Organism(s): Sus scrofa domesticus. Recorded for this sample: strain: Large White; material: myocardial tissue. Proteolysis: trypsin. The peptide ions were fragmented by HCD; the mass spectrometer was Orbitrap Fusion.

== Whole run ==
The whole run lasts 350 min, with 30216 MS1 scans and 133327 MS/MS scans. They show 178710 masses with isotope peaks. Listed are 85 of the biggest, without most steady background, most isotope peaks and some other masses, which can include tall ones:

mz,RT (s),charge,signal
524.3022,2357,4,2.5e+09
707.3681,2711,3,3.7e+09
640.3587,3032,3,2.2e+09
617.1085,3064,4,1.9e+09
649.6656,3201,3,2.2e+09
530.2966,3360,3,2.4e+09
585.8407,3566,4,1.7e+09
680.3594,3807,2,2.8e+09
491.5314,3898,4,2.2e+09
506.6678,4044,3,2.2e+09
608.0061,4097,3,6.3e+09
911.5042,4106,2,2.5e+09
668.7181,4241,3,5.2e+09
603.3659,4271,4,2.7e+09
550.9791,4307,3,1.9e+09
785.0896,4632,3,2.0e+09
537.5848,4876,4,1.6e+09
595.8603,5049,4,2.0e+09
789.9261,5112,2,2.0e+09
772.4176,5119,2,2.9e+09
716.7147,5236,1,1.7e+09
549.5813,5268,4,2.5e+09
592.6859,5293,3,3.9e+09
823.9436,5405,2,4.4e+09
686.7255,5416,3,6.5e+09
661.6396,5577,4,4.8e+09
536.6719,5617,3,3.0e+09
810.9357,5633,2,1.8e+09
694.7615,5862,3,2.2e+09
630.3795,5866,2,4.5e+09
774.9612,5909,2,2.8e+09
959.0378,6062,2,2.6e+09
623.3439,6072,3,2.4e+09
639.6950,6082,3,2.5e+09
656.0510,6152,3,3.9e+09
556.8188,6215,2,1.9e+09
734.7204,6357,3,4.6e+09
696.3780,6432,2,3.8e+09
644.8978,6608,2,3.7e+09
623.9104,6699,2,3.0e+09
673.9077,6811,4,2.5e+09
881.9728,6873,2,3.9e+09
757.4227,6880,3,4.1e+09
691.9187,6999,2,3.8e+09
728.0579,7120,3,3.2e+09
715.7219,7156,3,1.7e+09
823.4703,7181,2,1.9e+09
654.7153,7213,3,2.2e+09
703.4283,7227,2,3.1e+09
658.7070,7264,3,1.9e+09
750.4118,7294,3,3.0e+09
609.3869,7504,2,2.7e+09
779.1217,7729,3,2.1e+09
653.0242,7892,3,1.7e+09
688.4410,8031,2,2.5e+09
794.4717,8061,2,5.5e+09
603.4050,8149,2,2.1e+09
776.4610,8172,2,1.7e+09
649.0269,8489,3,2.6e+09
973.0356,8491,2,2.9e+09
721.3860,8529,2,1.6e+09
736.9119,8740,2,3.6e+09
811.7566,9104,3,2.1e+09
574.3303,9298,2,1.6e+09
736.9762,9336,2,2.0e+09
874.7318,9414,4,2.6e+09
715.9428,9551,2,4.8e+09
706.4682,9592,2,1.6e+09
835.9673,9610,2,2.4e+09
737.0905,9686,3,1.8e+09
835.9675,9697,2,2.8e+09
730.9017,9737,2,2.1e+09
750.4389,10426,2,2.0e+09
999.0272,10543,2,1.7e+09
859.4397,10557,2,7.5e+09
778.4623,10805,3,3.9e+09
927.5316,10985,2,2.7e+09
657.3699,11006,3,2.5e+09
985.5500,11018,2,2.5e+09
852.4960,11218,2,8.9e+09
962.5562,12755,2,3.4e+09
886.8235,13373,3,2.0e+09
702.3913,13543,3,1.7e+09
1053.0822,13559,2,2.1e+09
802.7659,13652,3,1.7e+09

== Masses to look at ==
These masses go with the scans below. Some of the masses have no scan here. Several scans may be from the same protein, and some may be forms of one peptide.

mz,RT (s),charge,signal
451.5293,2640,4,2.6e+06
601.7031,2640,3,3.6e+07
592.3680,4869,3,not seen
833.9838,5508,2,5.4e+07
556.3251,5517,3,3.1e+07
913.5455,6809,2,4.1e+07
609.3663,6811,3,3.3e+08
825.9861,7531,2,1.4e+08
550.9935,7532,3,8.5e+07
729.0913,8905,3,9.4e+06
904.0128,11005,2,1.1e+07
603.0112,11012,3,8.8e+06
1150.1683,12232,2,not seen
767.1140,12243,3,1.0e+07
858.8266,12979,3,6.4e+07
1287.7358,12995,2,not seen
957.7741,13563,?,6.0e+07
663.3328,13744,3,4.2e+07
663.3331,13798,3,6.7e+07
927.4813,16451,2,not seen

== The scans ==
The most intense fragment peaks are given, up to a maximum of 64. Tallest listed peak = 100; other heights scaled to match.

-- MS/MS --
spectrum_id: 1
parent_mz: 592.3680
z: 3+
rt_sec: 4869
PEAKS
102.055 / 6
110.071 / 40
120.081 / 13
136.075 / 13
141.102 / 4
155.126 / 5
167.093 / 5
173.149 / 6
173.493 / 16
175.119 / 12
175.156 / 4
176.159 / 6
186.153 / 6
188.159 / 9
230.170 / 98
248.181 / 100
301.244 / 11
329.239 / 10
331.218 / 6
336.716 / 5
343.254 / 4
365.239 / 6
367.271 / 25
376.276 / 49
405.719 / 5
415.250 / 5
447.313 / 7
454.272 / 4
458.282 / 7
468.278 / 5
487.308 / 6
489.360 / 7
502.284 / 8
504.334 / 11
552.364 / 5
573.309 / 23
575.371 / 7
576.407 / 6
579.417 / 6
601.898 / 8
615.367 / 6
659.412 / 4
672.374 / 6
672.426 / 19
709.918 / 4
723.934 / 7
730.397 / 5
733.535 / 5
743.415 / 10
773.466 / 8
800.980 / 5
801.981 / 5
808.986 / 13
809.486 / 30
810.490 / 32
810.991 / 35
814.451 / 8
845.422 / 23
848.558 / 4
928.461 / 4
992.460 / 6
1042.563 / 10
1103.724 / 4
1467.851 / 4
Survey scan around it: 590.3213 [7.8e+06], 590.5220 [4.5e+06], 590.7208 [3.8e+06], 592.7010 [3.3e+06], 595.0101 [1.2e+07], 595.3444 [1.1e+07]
Peak annotations:
ion	m/z
intact tag	230.170
y1	376.276
y2 2+	367.271
b3	573.309
a1	301.244
b1	329.239
b5	743.415
b8	1042.563
y7 2+	601.898
b6	814.451
b2	458.282
y9 2+	723.934
b4	672.374
immonium E	102.055
y6 2+	552.364
y2	733.535
y6	1103.724
y8 2+	659.412
y3	848.558
Putative peptide: [+229.1629]-VEDVAALDK[+229.1629]K[+229.1629] 0.99
Protein: Alpha-1,4 glucan phosphorylase (A0A4X1SEW9)

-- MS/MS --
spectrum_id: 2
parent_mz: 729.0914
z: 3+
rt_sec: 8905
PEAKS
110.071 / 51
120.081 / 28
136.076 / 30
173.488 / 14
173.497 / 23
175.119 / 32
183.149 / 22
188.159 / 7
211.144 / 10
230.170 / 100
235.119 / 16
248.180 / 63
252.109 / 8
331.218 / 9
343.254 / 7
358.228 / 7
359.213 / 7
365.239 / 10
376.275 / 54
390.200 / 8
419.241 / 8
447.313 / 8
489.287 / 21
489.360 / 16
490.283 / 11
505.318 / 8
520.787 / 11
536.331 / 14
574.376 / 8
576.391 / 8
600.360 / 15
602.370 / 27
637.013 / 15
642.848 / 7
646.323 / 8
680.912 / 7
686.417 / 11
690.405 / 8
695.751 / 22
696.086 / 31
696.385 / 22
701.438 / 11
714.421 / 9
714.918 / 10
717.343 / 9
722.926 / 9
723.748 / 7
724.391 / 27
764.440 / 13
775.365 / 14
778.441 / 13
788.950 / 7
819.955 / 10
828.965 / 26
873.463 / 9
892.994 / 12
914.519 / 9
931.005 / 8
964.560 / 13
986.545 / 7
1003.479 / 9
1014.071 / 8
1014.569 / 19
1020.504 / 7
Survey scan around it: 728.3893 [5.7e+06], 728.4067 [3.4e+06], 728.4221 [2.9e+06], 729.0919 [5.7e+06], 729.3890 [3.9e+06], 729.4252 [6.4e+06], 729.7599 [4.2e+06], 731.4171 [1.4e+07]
Peak annotations:
ion	m/z
intact tag	230.170
y1	175.119
b6 2+	600.360
b5 2+	536.331
b10 2+	892.994
b8 2+ iso1	714.918
b9-NH3 2+	819.955
b8 2+	714.421
y12 2+	914.519
b1	358.228
y7	986.545
Putative peptide: [+229.1629]-QNK[+229.1629]LEQVEK[+100.0160]ELLR 0.35
Protein: ATP synthase peripheral stalk subunit OSCP, mitochondrial (ATP5PO, Q2EN81), if the peptide is right

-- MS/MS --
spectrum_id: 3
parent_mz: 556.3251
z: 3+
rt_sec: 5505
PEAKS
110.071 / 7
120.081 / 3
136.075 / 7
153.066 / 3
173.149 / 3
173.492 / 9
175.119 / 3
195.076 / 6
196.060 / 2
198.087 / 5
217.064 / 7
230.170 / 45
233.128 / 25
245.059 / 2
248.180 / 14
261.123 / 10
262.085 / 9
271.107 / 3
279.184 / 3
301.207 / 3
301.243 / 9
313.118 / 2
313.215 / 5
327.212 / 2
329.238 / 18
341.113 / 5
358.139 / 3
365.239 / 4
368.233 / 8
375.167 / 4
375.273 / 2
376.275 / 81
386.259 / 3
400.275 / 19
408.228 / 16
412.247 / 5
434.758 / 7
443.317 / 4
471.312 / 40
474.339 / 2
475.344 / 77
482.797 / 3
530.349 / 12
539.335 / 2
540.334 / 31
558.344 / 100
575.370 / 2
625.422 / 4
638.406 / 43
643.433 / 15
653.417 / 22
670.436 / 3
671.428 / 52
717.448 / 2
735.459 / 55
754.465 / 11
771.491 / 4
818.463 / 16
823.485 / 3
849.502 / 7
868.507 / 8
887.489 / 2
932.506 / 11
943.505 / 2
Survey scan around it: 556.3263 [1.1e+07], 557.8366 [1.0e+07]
Peak annotations:
ion	m/z
b4	558.344
y1	376.275
y2	475.344
y4	735.459
b5	671.428
intact tag	230.170
y3	638.406
b3	471.312
b4-H2O	540.334
int. PY-CO	233.128
b5-H2O	653.417
b2	400.275
b1	329.238
b6	818.463
a5	643.433
a4	530.349
b6-CH4SO	754.465
b7	932.506
int. PY	261.123
int. M[+15.9949]N	262.085
a1	301.243
b7-CH4SO	868.507
y4 2+	368.233
immonium Y	136.075
y5	849.502
int. IM[+15.9949]N	375.167
a3	443.317
y4-H2O	717.448
Putative peptide: [+229.1629]-VAASIM[+15.9949]NPYVK[+229.1629] 0.99
Protein: ATP synthase peripheral stalk subunit OSCP, mitochondrial (ATP5PO, Q2EN81)

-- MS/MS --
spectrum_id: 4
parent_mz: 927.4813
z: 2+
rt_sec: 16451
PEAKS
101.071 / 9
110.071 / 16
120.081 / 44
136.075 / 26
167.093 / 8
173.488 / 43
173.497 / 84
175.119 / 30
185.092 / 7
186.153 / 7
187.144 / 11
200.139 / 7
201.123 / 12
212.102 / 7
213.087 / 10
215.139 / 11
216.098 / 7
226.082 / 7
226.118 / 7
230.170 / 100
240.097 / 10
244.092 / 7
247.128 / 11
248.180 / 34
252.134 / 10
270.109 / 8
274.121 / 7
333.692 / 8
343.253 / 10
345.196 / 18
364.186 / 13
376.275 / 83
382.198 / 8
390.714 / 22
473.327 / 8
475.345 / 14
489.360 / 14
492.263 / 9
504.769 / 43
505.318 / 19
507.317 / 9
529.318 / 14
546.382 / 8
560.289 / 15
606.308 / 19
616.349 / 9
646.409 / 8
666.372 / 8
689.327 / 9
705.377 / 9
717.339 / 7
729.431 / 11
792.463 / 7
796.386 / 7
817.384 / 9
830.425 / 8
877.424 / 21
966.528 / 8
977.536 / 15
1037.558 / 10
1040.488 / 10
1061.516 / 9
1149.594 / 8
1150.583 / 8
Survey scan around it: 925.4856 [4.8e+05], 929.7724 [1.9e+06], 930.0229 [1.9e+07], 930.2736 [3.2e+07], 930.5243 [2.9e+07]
Peak annotations:
ion	m/z
intact tag	230.170
immonium F	120.081
y1	175.119
immonium Y	136.075
b6	877.424
b3	606.308
b1	345.196
y8	977.536
b7	1040.488
b4	705.377
b2	492.263
immonium Q	101.071
y10	1149.594
Putative peptide: [+229.1629]-DFNVGDYIQAVLDR 0.99
Protein: Alpha-1,4 glucan phosphorylase (A0A4X1SEW9)

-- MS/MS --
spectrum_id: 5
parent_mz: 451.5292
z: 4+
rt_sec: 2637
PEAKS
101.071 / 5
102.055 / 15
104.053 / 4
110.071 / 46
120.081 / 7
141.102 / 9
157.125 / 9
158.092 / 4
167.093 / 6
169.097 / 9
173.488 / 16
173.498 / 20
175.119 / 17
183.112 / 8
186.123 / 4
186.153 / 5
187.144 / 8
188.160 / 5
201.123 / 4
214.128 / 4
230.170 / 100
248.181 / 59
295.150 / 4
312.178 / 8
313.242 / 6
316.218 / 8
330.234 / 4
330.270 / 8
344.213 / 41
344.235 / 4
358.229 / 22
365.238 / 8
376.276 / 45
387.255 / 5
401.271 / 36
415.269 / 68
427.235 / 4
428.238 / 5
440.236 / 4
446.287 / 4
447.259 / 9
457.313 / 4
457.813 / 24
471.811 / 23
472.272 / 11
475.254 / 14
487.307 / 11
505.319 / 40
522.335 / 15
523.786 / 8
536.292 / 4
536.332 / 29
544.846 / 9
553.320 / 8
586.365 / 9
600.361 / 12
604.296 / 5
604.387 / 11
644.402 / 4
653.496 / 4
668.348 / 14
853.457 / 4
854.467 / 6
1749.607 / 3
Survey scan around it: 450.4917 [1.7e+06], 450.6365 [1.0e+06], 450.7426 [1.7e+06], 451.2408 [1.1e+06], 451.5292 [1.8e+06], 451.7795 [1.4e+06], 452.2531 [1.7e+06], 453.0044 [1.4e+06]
Peak annotations:
ion	m/z
intact tag	230.170
b3 2+	415.269
y1	376.276
y2	505.319
b5 2+	536.332
b4 2+	471.811
b1	358.229
immonium E	102.055
b6 2+	600.361
b2	472.272
y2-H2O	487.307
y3	604.387
immonium Q	101.071
a1	330.234
Putative peptide: [+229.1629]-QNK[+229.1629]LEQVEK[+229.1629] 0.99
Protein: ATP synthase peripheral stalk subunit OSCP, mitochondrial (ATP5PO, Q2EN81)

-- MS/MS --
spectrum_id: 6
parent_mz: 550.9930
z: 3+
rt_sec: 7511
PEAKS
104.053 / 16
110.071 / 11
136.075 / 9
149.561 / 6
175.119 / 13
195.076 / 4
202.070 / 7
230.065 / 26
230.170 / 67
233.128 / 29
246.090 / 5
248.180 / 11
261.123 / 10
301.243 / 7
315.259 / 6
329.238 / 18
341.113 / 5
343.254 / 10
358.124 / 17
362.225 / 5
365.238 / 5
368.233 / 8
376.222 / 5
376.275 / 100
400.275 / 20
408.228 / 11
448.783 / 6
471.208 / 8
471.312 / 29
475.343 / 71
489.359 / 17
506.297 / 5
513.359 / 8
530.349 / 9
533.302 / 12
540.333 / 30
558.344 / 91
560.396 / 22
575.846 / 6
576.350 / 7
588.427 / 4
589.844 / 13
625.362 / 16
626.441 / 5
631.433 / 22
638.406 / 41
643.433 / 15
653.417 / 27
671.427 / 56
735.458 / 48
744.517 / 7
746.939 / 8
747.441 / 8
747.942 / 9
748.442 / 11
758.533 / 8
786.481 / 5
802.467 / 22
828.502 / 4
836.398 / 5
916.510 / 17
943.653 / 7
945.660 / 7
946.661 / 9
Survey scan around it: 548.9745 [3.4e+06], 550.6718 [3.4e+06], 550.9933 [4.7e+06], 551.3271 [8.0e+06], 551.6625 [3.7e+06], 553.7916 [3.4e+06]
Relative to scan 3, this peptide measures about 16.00 Da lighter. Shared peaks include scan 3's b3, b4, b5, y1, y2, y3, y4 and y4 2+. Shifted by that mass: scan 3's b6 to 802.467, b7 to 916.510.
Peak annotations:
ion	m/z
y1	376.275
b4	558.344
y2	475.343
intact tag	230.170
b5	671.427
y4	735.458
y3	638.406
b4-H2O	540.333
b3	471.312
int. PY-CO	233.128
b5-H2O	653.417
b6	802.467
b2	400.275
b1	329.238
b7	916.510
immonium M	104.053
a5	643.433
int. PY	261.123
immonium Y	136.075
a4	530.349
y4 2+	368.233
a1	301.243
int. MN	246.090
Putative peptide: [+229.1629]-VAASIMNPYVK[+229.1629] 0.99
Protein: ATP synthase peripheral stalk subunit OSCP, mitochondrial (ATP5PO, Q2EN81)

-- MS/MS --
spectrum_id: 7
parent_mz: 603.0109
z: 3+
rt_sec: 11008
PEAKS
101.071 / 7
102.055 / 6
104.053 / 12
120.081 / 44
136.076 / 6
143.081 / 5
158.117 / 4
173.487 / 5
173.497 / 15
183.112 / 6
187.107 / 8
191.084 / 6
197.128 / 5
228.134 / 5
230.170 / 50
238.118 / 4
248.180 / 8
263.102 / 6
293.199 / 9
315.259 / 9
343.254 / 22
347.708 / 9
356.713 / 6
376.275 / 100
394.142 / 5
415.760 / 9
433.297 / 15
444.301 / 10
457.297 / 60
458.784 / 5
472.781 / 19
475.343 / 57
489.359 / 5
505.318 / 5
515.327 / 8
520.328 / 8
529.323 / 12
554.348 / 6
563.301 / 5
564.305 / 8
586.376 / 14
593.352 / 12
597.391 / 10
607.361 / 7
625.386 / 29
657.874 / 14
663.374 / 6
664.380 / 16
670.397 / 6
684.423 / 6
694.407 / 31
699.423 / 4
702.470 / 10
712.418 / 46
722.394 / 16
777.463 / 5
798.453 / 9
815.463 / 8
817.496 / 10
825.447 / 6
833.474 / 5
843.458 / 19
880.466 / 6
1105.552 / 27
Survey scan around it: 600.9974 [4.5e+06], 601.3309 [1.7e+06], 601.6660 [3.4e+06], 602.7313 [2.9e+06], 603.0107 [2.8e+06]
Peak annotations:
ion	m/z
y1	376.275
b2	457.297
y2	475.343
intact tag	230.170
b5	712.418
immonium F	120.081
b5-H2O	694.407
b4	625.386
b8	1105.552
b1	343.254
b6	843.458
y3-NH3	586.376
immonium M	104.053
y5	817.496
y4	702.470
a4	597.391
a1	315.259
a6	815.463
immonium Q	101.071
int. FD	263.102
b6-H2O	825.447
b3	554.348
a5	684.423
int. MFD	394.142
int. VQ	228.134
Putative peptide: [+229.1629]-INPASMFDVQVK[+229.1629] 0.99
Protein: Alpha-1,4 glucan phosphorylase (A0A4X1SEW9)

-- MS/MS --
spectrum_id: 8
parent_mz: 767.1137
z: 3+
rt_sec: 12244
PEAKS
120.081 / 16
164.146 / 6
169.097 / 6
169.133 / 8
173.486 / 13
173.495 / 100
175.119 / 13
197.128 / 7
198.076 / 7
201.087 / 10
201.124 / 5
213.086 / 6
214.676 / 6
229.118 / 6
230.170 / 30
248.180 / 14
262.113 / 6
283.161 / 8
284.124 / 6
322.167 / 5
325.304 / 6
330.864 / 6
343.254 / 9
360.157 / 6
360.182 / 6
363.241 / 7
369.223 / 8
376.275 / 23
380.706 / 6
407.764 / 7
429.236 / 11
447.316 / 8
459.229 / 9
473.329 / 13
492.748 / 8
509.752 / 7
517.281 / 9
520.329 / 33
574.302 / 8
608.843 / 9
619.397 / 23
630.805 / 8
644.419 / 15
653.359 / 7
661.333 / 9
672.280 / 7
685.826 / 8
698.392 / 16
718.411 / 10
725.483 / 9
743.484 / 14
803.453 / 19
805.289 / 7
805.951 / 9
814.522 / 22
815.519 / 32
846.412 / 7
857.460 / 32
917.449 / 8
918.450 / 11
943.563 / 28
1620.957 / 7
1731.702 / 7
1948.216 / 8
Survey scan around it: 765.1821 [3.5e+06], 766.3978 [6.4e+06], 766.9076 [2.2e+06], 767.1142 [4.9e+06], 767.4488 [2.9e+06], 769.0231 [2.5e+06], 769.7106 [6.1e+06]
Peak annotations:
ion	m/z
y3	520.329
y6	815.519
intact tag	230.170
b7	943.563
y4	619.397
y1	376.275
b6	814.522
b4	644.419
b5	743.484
b1	343.254
Putative peptide: [+229.1629]-LITSVAEVVNNDPVVGSK[+229.1629] 0.99
Protein: Alpha-1,4 glucan phosphorylase (A0A4X1SEW9)

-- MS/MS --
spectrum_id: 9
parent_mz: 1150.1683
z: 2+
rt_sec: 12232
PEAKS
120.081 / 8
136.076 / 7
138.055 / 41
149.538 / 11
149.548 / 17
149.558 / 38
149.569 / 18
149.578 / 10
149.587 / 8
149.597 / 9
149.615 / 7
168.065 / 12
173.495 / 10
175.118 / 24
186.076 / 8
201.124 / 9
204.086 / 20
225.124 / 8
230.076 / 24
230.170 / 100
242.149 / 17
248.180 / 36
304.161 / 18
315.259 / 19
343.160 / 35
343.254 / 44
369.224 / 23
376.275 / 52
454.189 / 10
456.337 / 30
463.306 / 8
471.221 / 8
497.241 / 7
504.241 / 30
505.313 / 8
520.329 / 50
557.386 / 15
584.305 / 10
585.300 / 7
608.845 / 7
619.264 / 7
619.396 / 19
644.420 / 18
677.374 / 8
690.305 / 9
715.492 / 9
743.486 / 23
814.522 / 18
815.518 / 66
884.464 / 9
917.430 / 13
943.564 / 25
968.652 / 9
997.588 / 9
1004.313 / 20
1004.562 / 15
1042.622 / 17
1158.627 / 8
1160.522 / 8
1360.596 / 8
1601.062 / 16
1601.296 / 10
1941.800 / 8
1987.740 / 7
Same neutral mass as scan 8, at another charge and at about the same time. The peaks in common include scan 8's b4, b5, b6, b7, y1, y3, y4 and y6.
Peak annotations:
ion	m/z
intact tag	230.170
y6	815.518
y1	376.275
y3	520.329
b1	343.254
b2	456.337
b7	943.564
b5	743.486
y4	619.396
a1	315.259
b4	644.420
b6	814.522
b3	557.386
a5	715.492
y2	463.306
y9	1158.627
Putative peptide: [+229.1629]-LITSVAEVVNNDPVVGSK[+229.1629] 0.99
Protein: Alpha-1,4 glucan phosphorylase (A0A4X1SEW9)

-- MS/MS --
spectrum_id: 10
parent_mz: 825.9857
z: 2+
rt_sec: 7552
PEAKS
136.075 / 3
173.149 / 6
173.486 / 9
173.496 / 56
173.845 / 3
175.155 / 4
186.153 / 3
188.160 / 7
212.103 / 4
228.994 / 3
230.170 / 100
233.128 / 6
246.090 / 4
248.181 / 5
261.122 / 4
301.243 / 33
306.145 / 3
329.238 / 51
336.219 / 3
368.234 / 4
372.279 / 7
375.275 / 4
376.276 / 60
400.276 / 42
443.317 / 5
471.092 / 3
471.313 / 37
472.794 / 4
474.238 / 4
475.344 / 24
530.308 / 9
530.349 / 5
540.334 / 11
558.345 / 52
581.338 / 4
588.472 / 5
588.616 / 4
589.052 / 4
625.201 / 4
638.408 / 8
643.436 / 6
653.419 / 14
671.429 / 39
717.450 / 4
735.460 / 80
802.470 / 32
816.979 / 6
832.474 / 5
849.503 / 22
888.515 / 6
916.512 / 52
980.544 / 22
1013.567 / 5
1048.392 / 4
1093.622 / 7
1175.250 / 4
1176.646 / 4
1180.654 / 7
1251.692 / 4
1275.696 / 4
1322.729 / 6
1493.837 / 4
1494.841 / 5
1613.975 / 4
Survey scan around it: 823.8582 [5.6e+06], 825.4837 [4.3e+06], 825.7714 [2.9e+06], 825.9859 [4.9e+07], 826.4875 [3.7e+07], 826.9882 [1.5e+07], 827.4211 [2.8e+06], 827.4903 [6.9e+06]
Same neutral mass as scan 6, in a different charge state. Recurring here: that scan's b4, b5, b6, b7, y1, y2, y3 and y4.
Peak annotations:
ion	m/z
intact tag	230.170
y4	735.460
y1	376.276
b7	916.512
b4	558.345
b1	329.238
b2	400.276
b5	671.429
b3	471.313
a1	301.243
b6	802.470
y2	475.344
y5	849.503
y6	980.544
b5-H2O	653.419
b4-H2O	540.334
y3	638.408
y8	1180.654
a2	372.279
y7	1093.622
a7	888.515
a5	643.436
y10	1322.729
p-H2O 2+	816.979
int. PY-CO	233.128
b8	1013.567
a3	443.317
a4	530.349
y5-NH3	832.474
int. MN	246.090
b10	1275.696
y4-H2O	717.450
int. NPYV	474.238
int. NP	212.103
y9	1251.692
int. PY	261.122
immonium Y	136.075
Putative peptide: [+229.1629]-VAASIMNPYVK[+229.1629] 0.99
Protein: ATP synthase peripheral stalk subunit OSCP, mitochondrial (ATP5PO, Q2EN81)

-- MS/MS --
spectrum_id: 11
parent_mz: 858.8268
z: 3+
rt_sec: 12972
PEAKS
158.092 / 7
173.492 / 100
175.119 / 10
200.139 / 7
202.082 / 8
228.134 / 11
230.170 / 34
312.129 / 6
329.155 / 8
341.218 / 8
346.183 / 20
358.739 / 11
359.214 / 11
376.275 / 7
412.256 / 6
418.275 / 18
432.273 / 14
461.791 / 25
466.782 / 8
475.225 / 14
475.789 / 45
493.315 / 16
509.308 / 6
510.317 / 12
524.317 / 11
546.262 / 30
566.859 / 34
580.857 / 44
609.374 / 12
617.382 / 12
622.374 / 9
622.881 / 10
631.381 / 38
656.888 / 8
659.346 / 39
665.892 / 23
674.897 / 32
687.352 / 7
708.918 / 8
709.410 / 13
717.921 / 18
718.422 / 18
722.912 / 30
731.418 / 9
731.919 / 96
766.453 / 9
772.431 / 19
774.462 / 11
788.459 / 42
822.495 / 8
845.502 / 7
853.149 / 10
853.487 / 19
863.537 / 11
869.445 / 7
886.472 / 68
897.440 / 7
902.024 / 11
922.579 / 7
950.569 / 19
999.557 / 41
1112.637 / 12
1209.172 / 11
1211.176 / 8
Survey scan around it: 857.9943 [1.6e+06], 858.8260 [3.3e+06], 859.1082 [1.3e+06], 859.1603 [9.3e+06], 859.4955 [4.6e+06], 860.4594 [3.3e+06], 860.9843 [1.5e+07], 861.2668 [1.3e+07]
Peak annotations:
ion	m/z
b9 2+	731.919
y8	886.472
b4 2+	475.789
b6 2+	580.857
b10 2+	788.459
y9	999.557
y6	659.346
b7 2+	631.381
intact tag	230.170
b8 2+	674.897
y5	546.262
b9-H2O 2+	722.912
b8-H2O 2+	665.892
y3	346.183
y7	772.431
b4	950.569
p-NH3 3+ iso1	853.487
b3 2+	432.273
y4	475.225
y10	1112.637
b12 2+	902.024
b5 2+	524.317
b3	863.537
b2 2+	358.739
b1	359.214
int. NL	228.134
p-NH3 3+	853.149
b7-H2O 2+ iso1	622.881
y1	175.119
b7-H2O 2+	622.374
int. SN	202.082
b4-H2O 2+	466.782
int. NLI	341.218
y3-NH3	329.155
int. NL-CO	200.139
y8-NH3	869.445
a4	922.579
y1-NH3	158.092
int. NLLA	412.256
Putative peptide: [+229.1629]-EK[+229.1629]FSPLTSNLINLLAENGR 0.99
Protein: ATP synthase peripheral stalk subunit OSCP, mitochondrial (ATP5PO, Q2EN81)

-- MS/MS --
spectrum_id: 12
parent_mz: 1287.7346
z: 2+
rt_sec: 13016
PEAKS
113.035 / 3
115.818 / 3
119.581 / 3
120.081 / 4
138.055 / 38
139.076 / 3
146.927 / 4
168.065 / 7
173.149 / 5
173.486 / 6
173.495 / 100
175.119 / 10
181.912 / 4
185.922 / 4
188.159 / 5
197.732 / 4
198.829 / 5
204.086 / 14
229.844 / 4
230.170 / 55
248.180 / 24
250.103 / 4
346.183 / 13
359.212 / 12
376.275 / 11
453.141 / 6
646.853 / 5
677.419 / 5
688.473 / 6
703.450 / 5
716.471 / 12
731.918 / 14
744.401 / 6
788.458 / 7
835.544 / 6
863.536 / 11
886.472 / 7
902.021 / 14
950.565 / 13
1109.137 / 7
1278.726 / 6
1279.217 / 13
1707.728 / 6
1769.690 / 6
Same neutral mass as scan 11, at another charge. Shared peaks include that scan's b3, b4, b9 2+, b10 2+, b12 2+, y1, y3 and y8.
Peak annotations:
ion	m/z
intact tag	230.170
b12 2+	902.021
b9 2+	731.918
b4	950.565
y3	346.183
p-NH3 2+	1279.217
b1	359.212
b2	716.471
b3	863.536
y1	175.119
b10 2+	788.458
y8	886.472
p-H2O 2+	1278.726
a3	835.544
a2	688.473
immonium F	120.081
Putative peptide: [+229.1629]-EK[+229.1629]FSPLTSNLINLLAENGR 0.99
Protein: ATP synthase peripheral stalk subunit OSCP, mitochondrial (ATP5PO, Q2EN81)

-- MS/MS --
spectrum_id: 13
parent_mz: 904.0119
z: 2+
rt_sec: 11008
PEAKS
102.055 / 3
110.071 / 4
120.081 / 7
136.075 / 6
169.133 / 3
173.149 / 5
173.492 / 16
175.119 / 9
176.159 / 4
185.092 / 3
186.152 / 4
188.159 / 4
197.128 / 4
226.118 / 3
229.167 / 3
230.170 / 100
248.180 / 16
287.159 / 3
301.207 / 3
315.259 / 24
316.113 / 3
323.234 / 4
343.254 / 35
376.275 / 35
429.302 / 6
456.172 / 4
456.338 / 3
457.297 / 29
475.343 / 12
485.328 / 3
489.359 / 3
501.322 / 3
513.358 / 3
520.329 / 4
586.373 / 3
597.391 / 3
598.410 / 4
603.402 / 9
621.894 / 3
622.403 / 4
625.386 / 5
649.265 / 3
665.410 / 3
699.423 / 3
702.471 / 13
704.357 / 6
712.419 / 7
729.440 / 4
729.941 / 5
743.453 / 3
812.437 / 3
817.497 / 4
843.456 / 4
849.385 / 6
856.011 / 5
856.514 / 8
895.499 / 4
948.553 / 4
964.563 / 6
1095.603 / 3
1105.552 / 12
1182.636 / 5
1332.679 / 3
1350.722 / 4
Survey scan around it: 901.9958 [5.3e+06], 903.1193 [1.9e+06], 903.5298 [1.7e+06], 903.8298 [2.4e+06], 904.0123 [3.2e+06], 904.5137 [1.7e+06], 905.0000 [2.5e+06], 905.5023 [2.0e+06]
The same neutral mass as scan 7, in a different charge state and at about the same time. Recurring here: that scan's b4, b5, b6, b8, y1, y2, y4 and y5.
Peak annotations:
ion	m/z
intact tag	230.170
y1	376.275
b1	343.254
b2	457.297
a1	315.259
y4	702.471
y2	475.343
b8	1105.552
y3	603.402
immonium F	120.081
b5	712.419
a2	429.302
y6	964.563
y8	1182.636
b4	625.386
y5	817.497
b6	843.456
p-NH3 2+	895.499
y10	1350.722
a4	597.391
b10	1332.679
y7	1095.603
int. PASMFD	649.265
y3-NH3	586.373
Putative peptide: [+229.1629]-INPASMFDVQVK[+229.1629] 0.99
Protein: Alpha-1,4 glucan phosphorylase (A0A4X1SEW9)

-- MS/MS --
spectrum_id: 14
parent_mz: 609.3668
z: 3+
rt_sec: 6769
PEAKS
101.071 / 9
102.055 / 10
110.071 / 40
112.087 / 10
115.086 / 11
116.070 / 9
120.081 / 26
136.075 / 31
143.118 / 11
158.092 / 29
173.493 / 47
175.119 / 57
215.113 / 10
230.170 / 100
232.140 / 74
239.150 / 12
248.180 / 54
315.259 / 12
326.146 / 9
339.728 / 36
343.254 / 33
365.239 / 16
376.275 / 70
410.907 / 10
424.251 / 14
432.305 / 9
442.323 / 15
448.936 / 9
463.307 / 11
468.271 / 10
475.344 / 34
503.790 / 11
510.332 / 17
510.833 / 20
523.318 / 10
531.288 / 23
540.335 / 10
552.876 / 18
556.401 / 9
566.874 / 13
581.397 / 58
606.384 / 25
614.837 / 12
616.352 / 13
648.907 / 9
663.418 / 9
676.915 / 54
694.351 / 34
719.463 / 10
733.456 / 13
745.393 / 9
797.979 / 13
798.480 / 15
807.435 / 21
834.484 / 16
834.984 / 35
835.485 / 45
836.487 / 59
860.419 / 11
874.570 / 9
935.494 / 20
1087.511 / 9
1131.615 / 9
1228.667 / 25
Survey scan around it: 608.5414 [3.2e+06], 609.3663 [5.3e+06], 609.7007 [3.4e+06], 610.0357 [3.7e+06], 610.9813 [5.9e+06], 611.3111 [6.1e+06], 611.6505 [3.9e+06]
Peak annotations:
ion	m/z
intact tag	230.170
y2	232.140
b3-NH3	581.397
y1	175.119
b10 2+	676.915
b4-NH3 2+	339.728
y6	694.351
b1	343.254
immonium Y	136.075
y1-NH3	158.092
y11	1228.667
y5	531.288
y7	807.435
y8	935.494
b7 2+ iso1	510.833
b7 2+	510.332
b2	442.323
b12 2+ iso1	798.480
b12 2+	797.979
b11 2+	733.456
b8 2+	566.874
a1	315.259
y11 2+	614.837
y2-NH3	215.113
immonium R-NH3	112.087
immonium E	102.055
immonium Q	101.071
y10	1131.615
b6-NH3	874.570
Putative peptide: [+229.1629]-LVRPPVQIYGIEGR 0.99
Protein: ATP synthase peripheral stalk subunit OSCP, mitochondrial (ATP5PO, Q2EN81)

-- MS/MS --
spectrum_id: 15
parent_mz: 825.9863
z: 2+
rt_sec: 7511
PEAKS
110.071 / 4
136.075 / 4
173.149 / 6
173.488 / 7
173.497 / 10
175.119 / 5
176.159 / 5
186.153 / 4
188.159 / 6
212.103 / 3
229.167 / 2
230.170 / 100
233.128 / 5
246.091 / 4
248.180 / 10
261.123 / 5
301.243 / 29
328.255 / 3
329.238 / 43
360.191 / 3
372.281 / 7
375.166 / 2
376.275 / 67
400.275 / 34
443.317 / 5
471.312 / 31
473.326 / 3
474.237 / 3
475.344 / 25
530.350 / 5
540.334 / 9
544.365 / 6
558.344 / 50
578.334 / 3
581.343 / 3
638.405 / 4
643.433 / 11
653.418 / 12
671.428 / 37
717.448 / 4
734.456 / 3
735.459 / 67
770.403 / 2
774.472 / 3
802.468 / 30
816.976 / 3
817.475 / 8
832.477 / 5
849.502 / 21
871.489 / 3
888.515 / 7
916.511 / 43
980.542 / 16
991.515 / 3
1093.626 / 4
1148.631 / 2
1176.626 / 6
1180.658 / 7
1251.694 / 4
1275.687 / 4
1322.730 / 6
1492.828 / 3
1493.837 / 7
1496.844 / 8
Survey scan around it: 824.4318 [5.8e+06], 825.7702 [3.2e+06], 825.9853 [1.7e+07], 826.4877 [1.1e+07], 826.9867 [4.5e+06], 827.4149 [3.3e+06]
Same neutral mass as scan 6, in a different charge state and at about the same time. Shared peaks include that scan's b4, b5, b6, b7, y1, y2, y3 and y4.
Peak annotations:
ion	m/z
intact tag	230.170
y4	735.459
y1	376.275
b4	558.344
b1	329.238
b7	916.511
b5	671.428
b2	400.275
b3	471.312
b6	802.468
a1	301.243
y2	475.344
y5	849.502
y6	980.542
b5-H2O	653.418
a5	643.433
b4-H2O	540.334
p-NH3 2+	817.475
a7	888.515
y8	1180.658
a2	372.281
b9	1176.626
y10	1322.730
a3	443.317
int. PY-CO	233.128
y5-NH3	832.477
a4	530.350
int. PY	261.123
y3	638.405
int. MN	246.091
y7	1093.626
y9	1251.694
immonium Y	136.075
y4-H2O	717.448
b10	1275.687
int. NPYV	474.237
int. PYV	360.191
int. NP	212.103
p-H2O 2+	816.976
a6	774.472
int. NPY	375.166
a9	1148.631
Putative peptide: [+229.1629]-VAASIMNPYVK[+229.1629] 0.99
Protein: ATP synthase peripheral stalk subunit OSCP, mitochondrial (ATP5PO, Q2EN81)

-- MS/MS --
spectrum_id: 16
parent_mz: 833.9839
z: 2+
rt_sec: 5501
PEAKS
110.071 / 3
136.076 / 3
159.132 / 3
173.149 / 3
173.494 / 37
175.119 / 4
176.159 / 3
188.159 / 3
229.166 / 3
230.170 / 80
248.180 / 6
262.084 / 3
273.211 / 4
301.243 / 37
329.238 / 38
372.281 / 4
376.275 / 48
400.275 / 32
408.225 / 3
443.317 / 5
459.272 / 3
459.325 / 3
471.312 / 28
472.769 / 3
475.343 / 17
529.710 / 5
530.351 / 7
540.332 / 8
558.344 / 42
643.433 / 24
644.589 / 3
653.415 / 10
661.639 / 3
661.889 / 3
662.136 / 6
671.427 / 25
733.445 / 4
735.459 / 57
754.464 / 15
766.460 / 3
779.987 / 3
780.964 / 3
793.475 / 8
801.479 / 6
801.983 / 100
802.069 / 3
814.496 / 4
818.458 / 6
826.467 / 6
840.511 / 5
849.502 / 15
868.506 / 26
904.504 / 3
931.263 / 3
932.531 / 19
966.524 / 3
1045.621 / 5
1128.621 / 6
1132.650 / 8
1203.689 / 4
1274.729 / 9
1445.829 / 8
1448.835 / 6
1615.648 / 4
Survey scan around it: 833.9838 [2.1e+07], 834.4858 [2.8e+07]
Same neutral mass as scan 3, in a different charge state and at about the same time. Recurring here: scan 3's b3, b4, b5, b6, y1, y2, y4 and y5.
Peak annotations:
ion	m/z
p-CH4SO 2+	801.983
intact tag	230.170
y4	735.459
y1	376.275
b4	558.344
b1	329.238
a1	301.243
b2	400.275
b3	471.312
b7-CH4SO	868.506
b5	671.427
a5	643.433
y2	475.343
b6-CH4SO	754.464
y5	849.502
b5-H2O	653.415
y10-CH4SO	1274.729
y8-CH4SO	1132.650
b4-H2O	540.332
a4	530.351
b6	818.458
b9-CH4SO	1128.621
a3	443.317
y7-CH4SO	1045.621
a2	372.281
y9-CH4SO	1203.689
immonium Y	136.076
int. M[+15.9949]N	262.084
Putative peptide: [+229.1629]-VAASIM[+15.9949]NPYVK[+229.1629] 0.99
Protein: ATP synthase peripheral stalk subunit OSCP, mitochondrial (ATP5PO, Q2EN81)

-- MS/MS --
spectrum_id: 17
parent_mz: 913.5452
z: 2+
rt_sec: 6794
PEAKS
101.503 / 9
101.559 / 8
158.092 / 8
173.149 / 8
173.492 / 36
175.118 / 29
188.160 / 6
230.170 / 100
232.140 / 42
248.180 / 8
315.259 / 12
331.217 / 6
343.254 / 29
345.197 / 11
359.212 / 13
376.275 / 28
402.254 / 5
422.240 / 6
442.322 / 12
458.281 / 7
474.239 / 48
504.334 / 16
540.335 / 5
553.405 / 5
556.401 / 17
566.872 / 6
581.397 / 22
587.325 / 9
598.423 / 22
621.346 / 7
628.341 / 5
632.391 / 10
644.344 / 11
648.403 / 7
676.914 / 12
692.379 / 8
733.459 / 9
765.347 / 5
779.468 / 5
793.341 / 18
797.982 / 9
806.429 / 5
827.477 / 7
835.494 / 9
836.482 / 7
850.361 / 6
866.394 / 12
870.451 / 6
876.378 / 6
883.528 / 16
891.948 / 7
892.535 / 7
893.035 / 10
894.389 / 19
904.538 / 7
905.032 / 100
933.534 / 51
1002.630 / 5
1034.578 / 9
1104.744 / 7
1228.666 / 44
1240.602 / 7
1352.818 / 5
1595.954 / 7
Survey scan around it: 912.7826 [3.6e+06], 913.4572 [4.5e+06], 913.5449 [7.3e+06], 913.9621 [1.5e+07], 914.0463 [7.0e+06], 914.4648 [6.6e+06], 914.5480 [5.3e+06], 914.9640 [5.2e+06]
The same neutral mass as scan 14, in a different charge state and at about the same time. The peaks in common include scan 14's b2, b8 2+, b10 2+, b11 2+, b12 2+, y1, y2 and y11.
Peak annotations:
ion	m/z
intact tag	230.170
p-NH3 2+	905.032
y11	1228.666
y2	232.140
b1	343.254
y1	175.118
b3	598.423
b3-NH3	581.397
b10 2+	676.914
b2	442.322
a1	315.259
b11 2+	733.459
b12 2+	797.982
y1-NH3	158.092
p-H2O 2+	904.538
b9 2+	648.403
int. PPVQ	422.240
b8 2+	566.872
b10	1352.818
b7-NH3	1002.630
Putative peptide: [+229.1629]-LVRPPVQIYGIEGR 0.99
Protein: ATP synthase peripheral stalk subunit OSCP, mitochondrial (ATP5PO, Q2EN81)

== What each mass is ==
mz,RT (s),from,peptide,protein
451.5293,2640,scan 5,[+229.1629]-QNK[+229.1629]LEQVEK[+229.1629],ATP5PO
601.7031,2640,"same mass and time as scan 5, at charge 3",[+229.1629]-QNK[+229.1629]LEQVEK[+229.1629],ATP5PO
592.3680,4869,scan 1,[+229.1629]-VEDVAALDK[+229.1629]K[+229.1629],"Alpha-1,4 glucan phosphorylase (A0A4X1SEW9)"
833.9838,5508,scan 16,[+229.1629]-VAASIM[+15.9949]NPYVK[+229.1629],ATP5PO
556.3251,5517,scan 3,[+229.1629]-VAASIM[+15.9949]NPYVK[+229.1629],ATP5PO
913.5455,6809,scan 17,[+229.1629]-LVRPPVQIYGIEGR,ATP5PO
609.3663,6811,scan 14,[+229.1629]-LVRPPVQIYGIEGR,ATP5PO
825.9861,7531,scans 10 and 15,[+229.1629]-VAASIMNPYVK[+229.1629],ATP5PO
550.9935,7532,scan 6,[+229.1629]-VAASIMNPYVK[+229.1629],ATP5PO
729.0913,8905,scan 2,[+229.1629]-QNK[+229.1629]LEQVEK[+100.0160]ELLR (only a guess),"ATP5PO, if the peptide is right"
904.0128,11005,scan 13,[+229.1629]-INPASMFDVQVK[+229.1629],"Alpha-1,4 glucan phosphorylase (A0A4X1SEW9)"
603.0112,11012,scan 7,[+229.1629]-INPASMFDVQVK[+229.1629],"Alpha-1,4 glucan phosphorylase (A0A4X1SEW9)"
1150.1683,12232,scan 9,[+229.1629]-LITSVAEVVNNDPVVGSK[+229.1629],"Alpha-1,4 glucan phosphorylase (A0A4X1SEW9)"
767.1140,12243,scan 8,[+229.1629]-LITSVAEVVNNDPVVGSK[+229.1629],"Alpha-1,4 glucan phosphorylase (A0A4X1SEW9)"
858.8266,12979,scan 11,[+229.1629]-EK[+229.1629]FSPLTSNLINLLAENGR,ATP5PO
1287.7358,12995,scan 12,[+229.1629]-EK[+229.1629]FSPLTSNLINLLAENGR,ATP5PO
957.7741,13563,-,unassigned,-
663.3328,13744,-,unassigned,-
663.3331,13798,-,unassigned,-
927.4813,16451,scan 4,[+229.1629]-DFNVGDYIQAVLDR,"Alpha-1,4 glucan phosphorylase (A0A4X1SEW9)"

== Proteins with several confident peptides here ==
- Scans 1, 4, 7, 8, 9 and 13: 4 peptides of Alpha-1,4 glucan phosphorylase (A0A4X1SEW9). These scans cover residues 257-270, 558-569, 623-640 and 716-725 of its 888 residues.
- Scans 3, 5, 6, 10, 11, 12, 14, 15, 16 and 17: 4 peptides of ATP synthase peripheral stalk subunit OSCP, mitochondrial (ATP5PO, Q2EN81). These scans cover residues 27-40, 52-60, 74-84 and 99-117 of its 213 residues. Scan 2 may belong here too.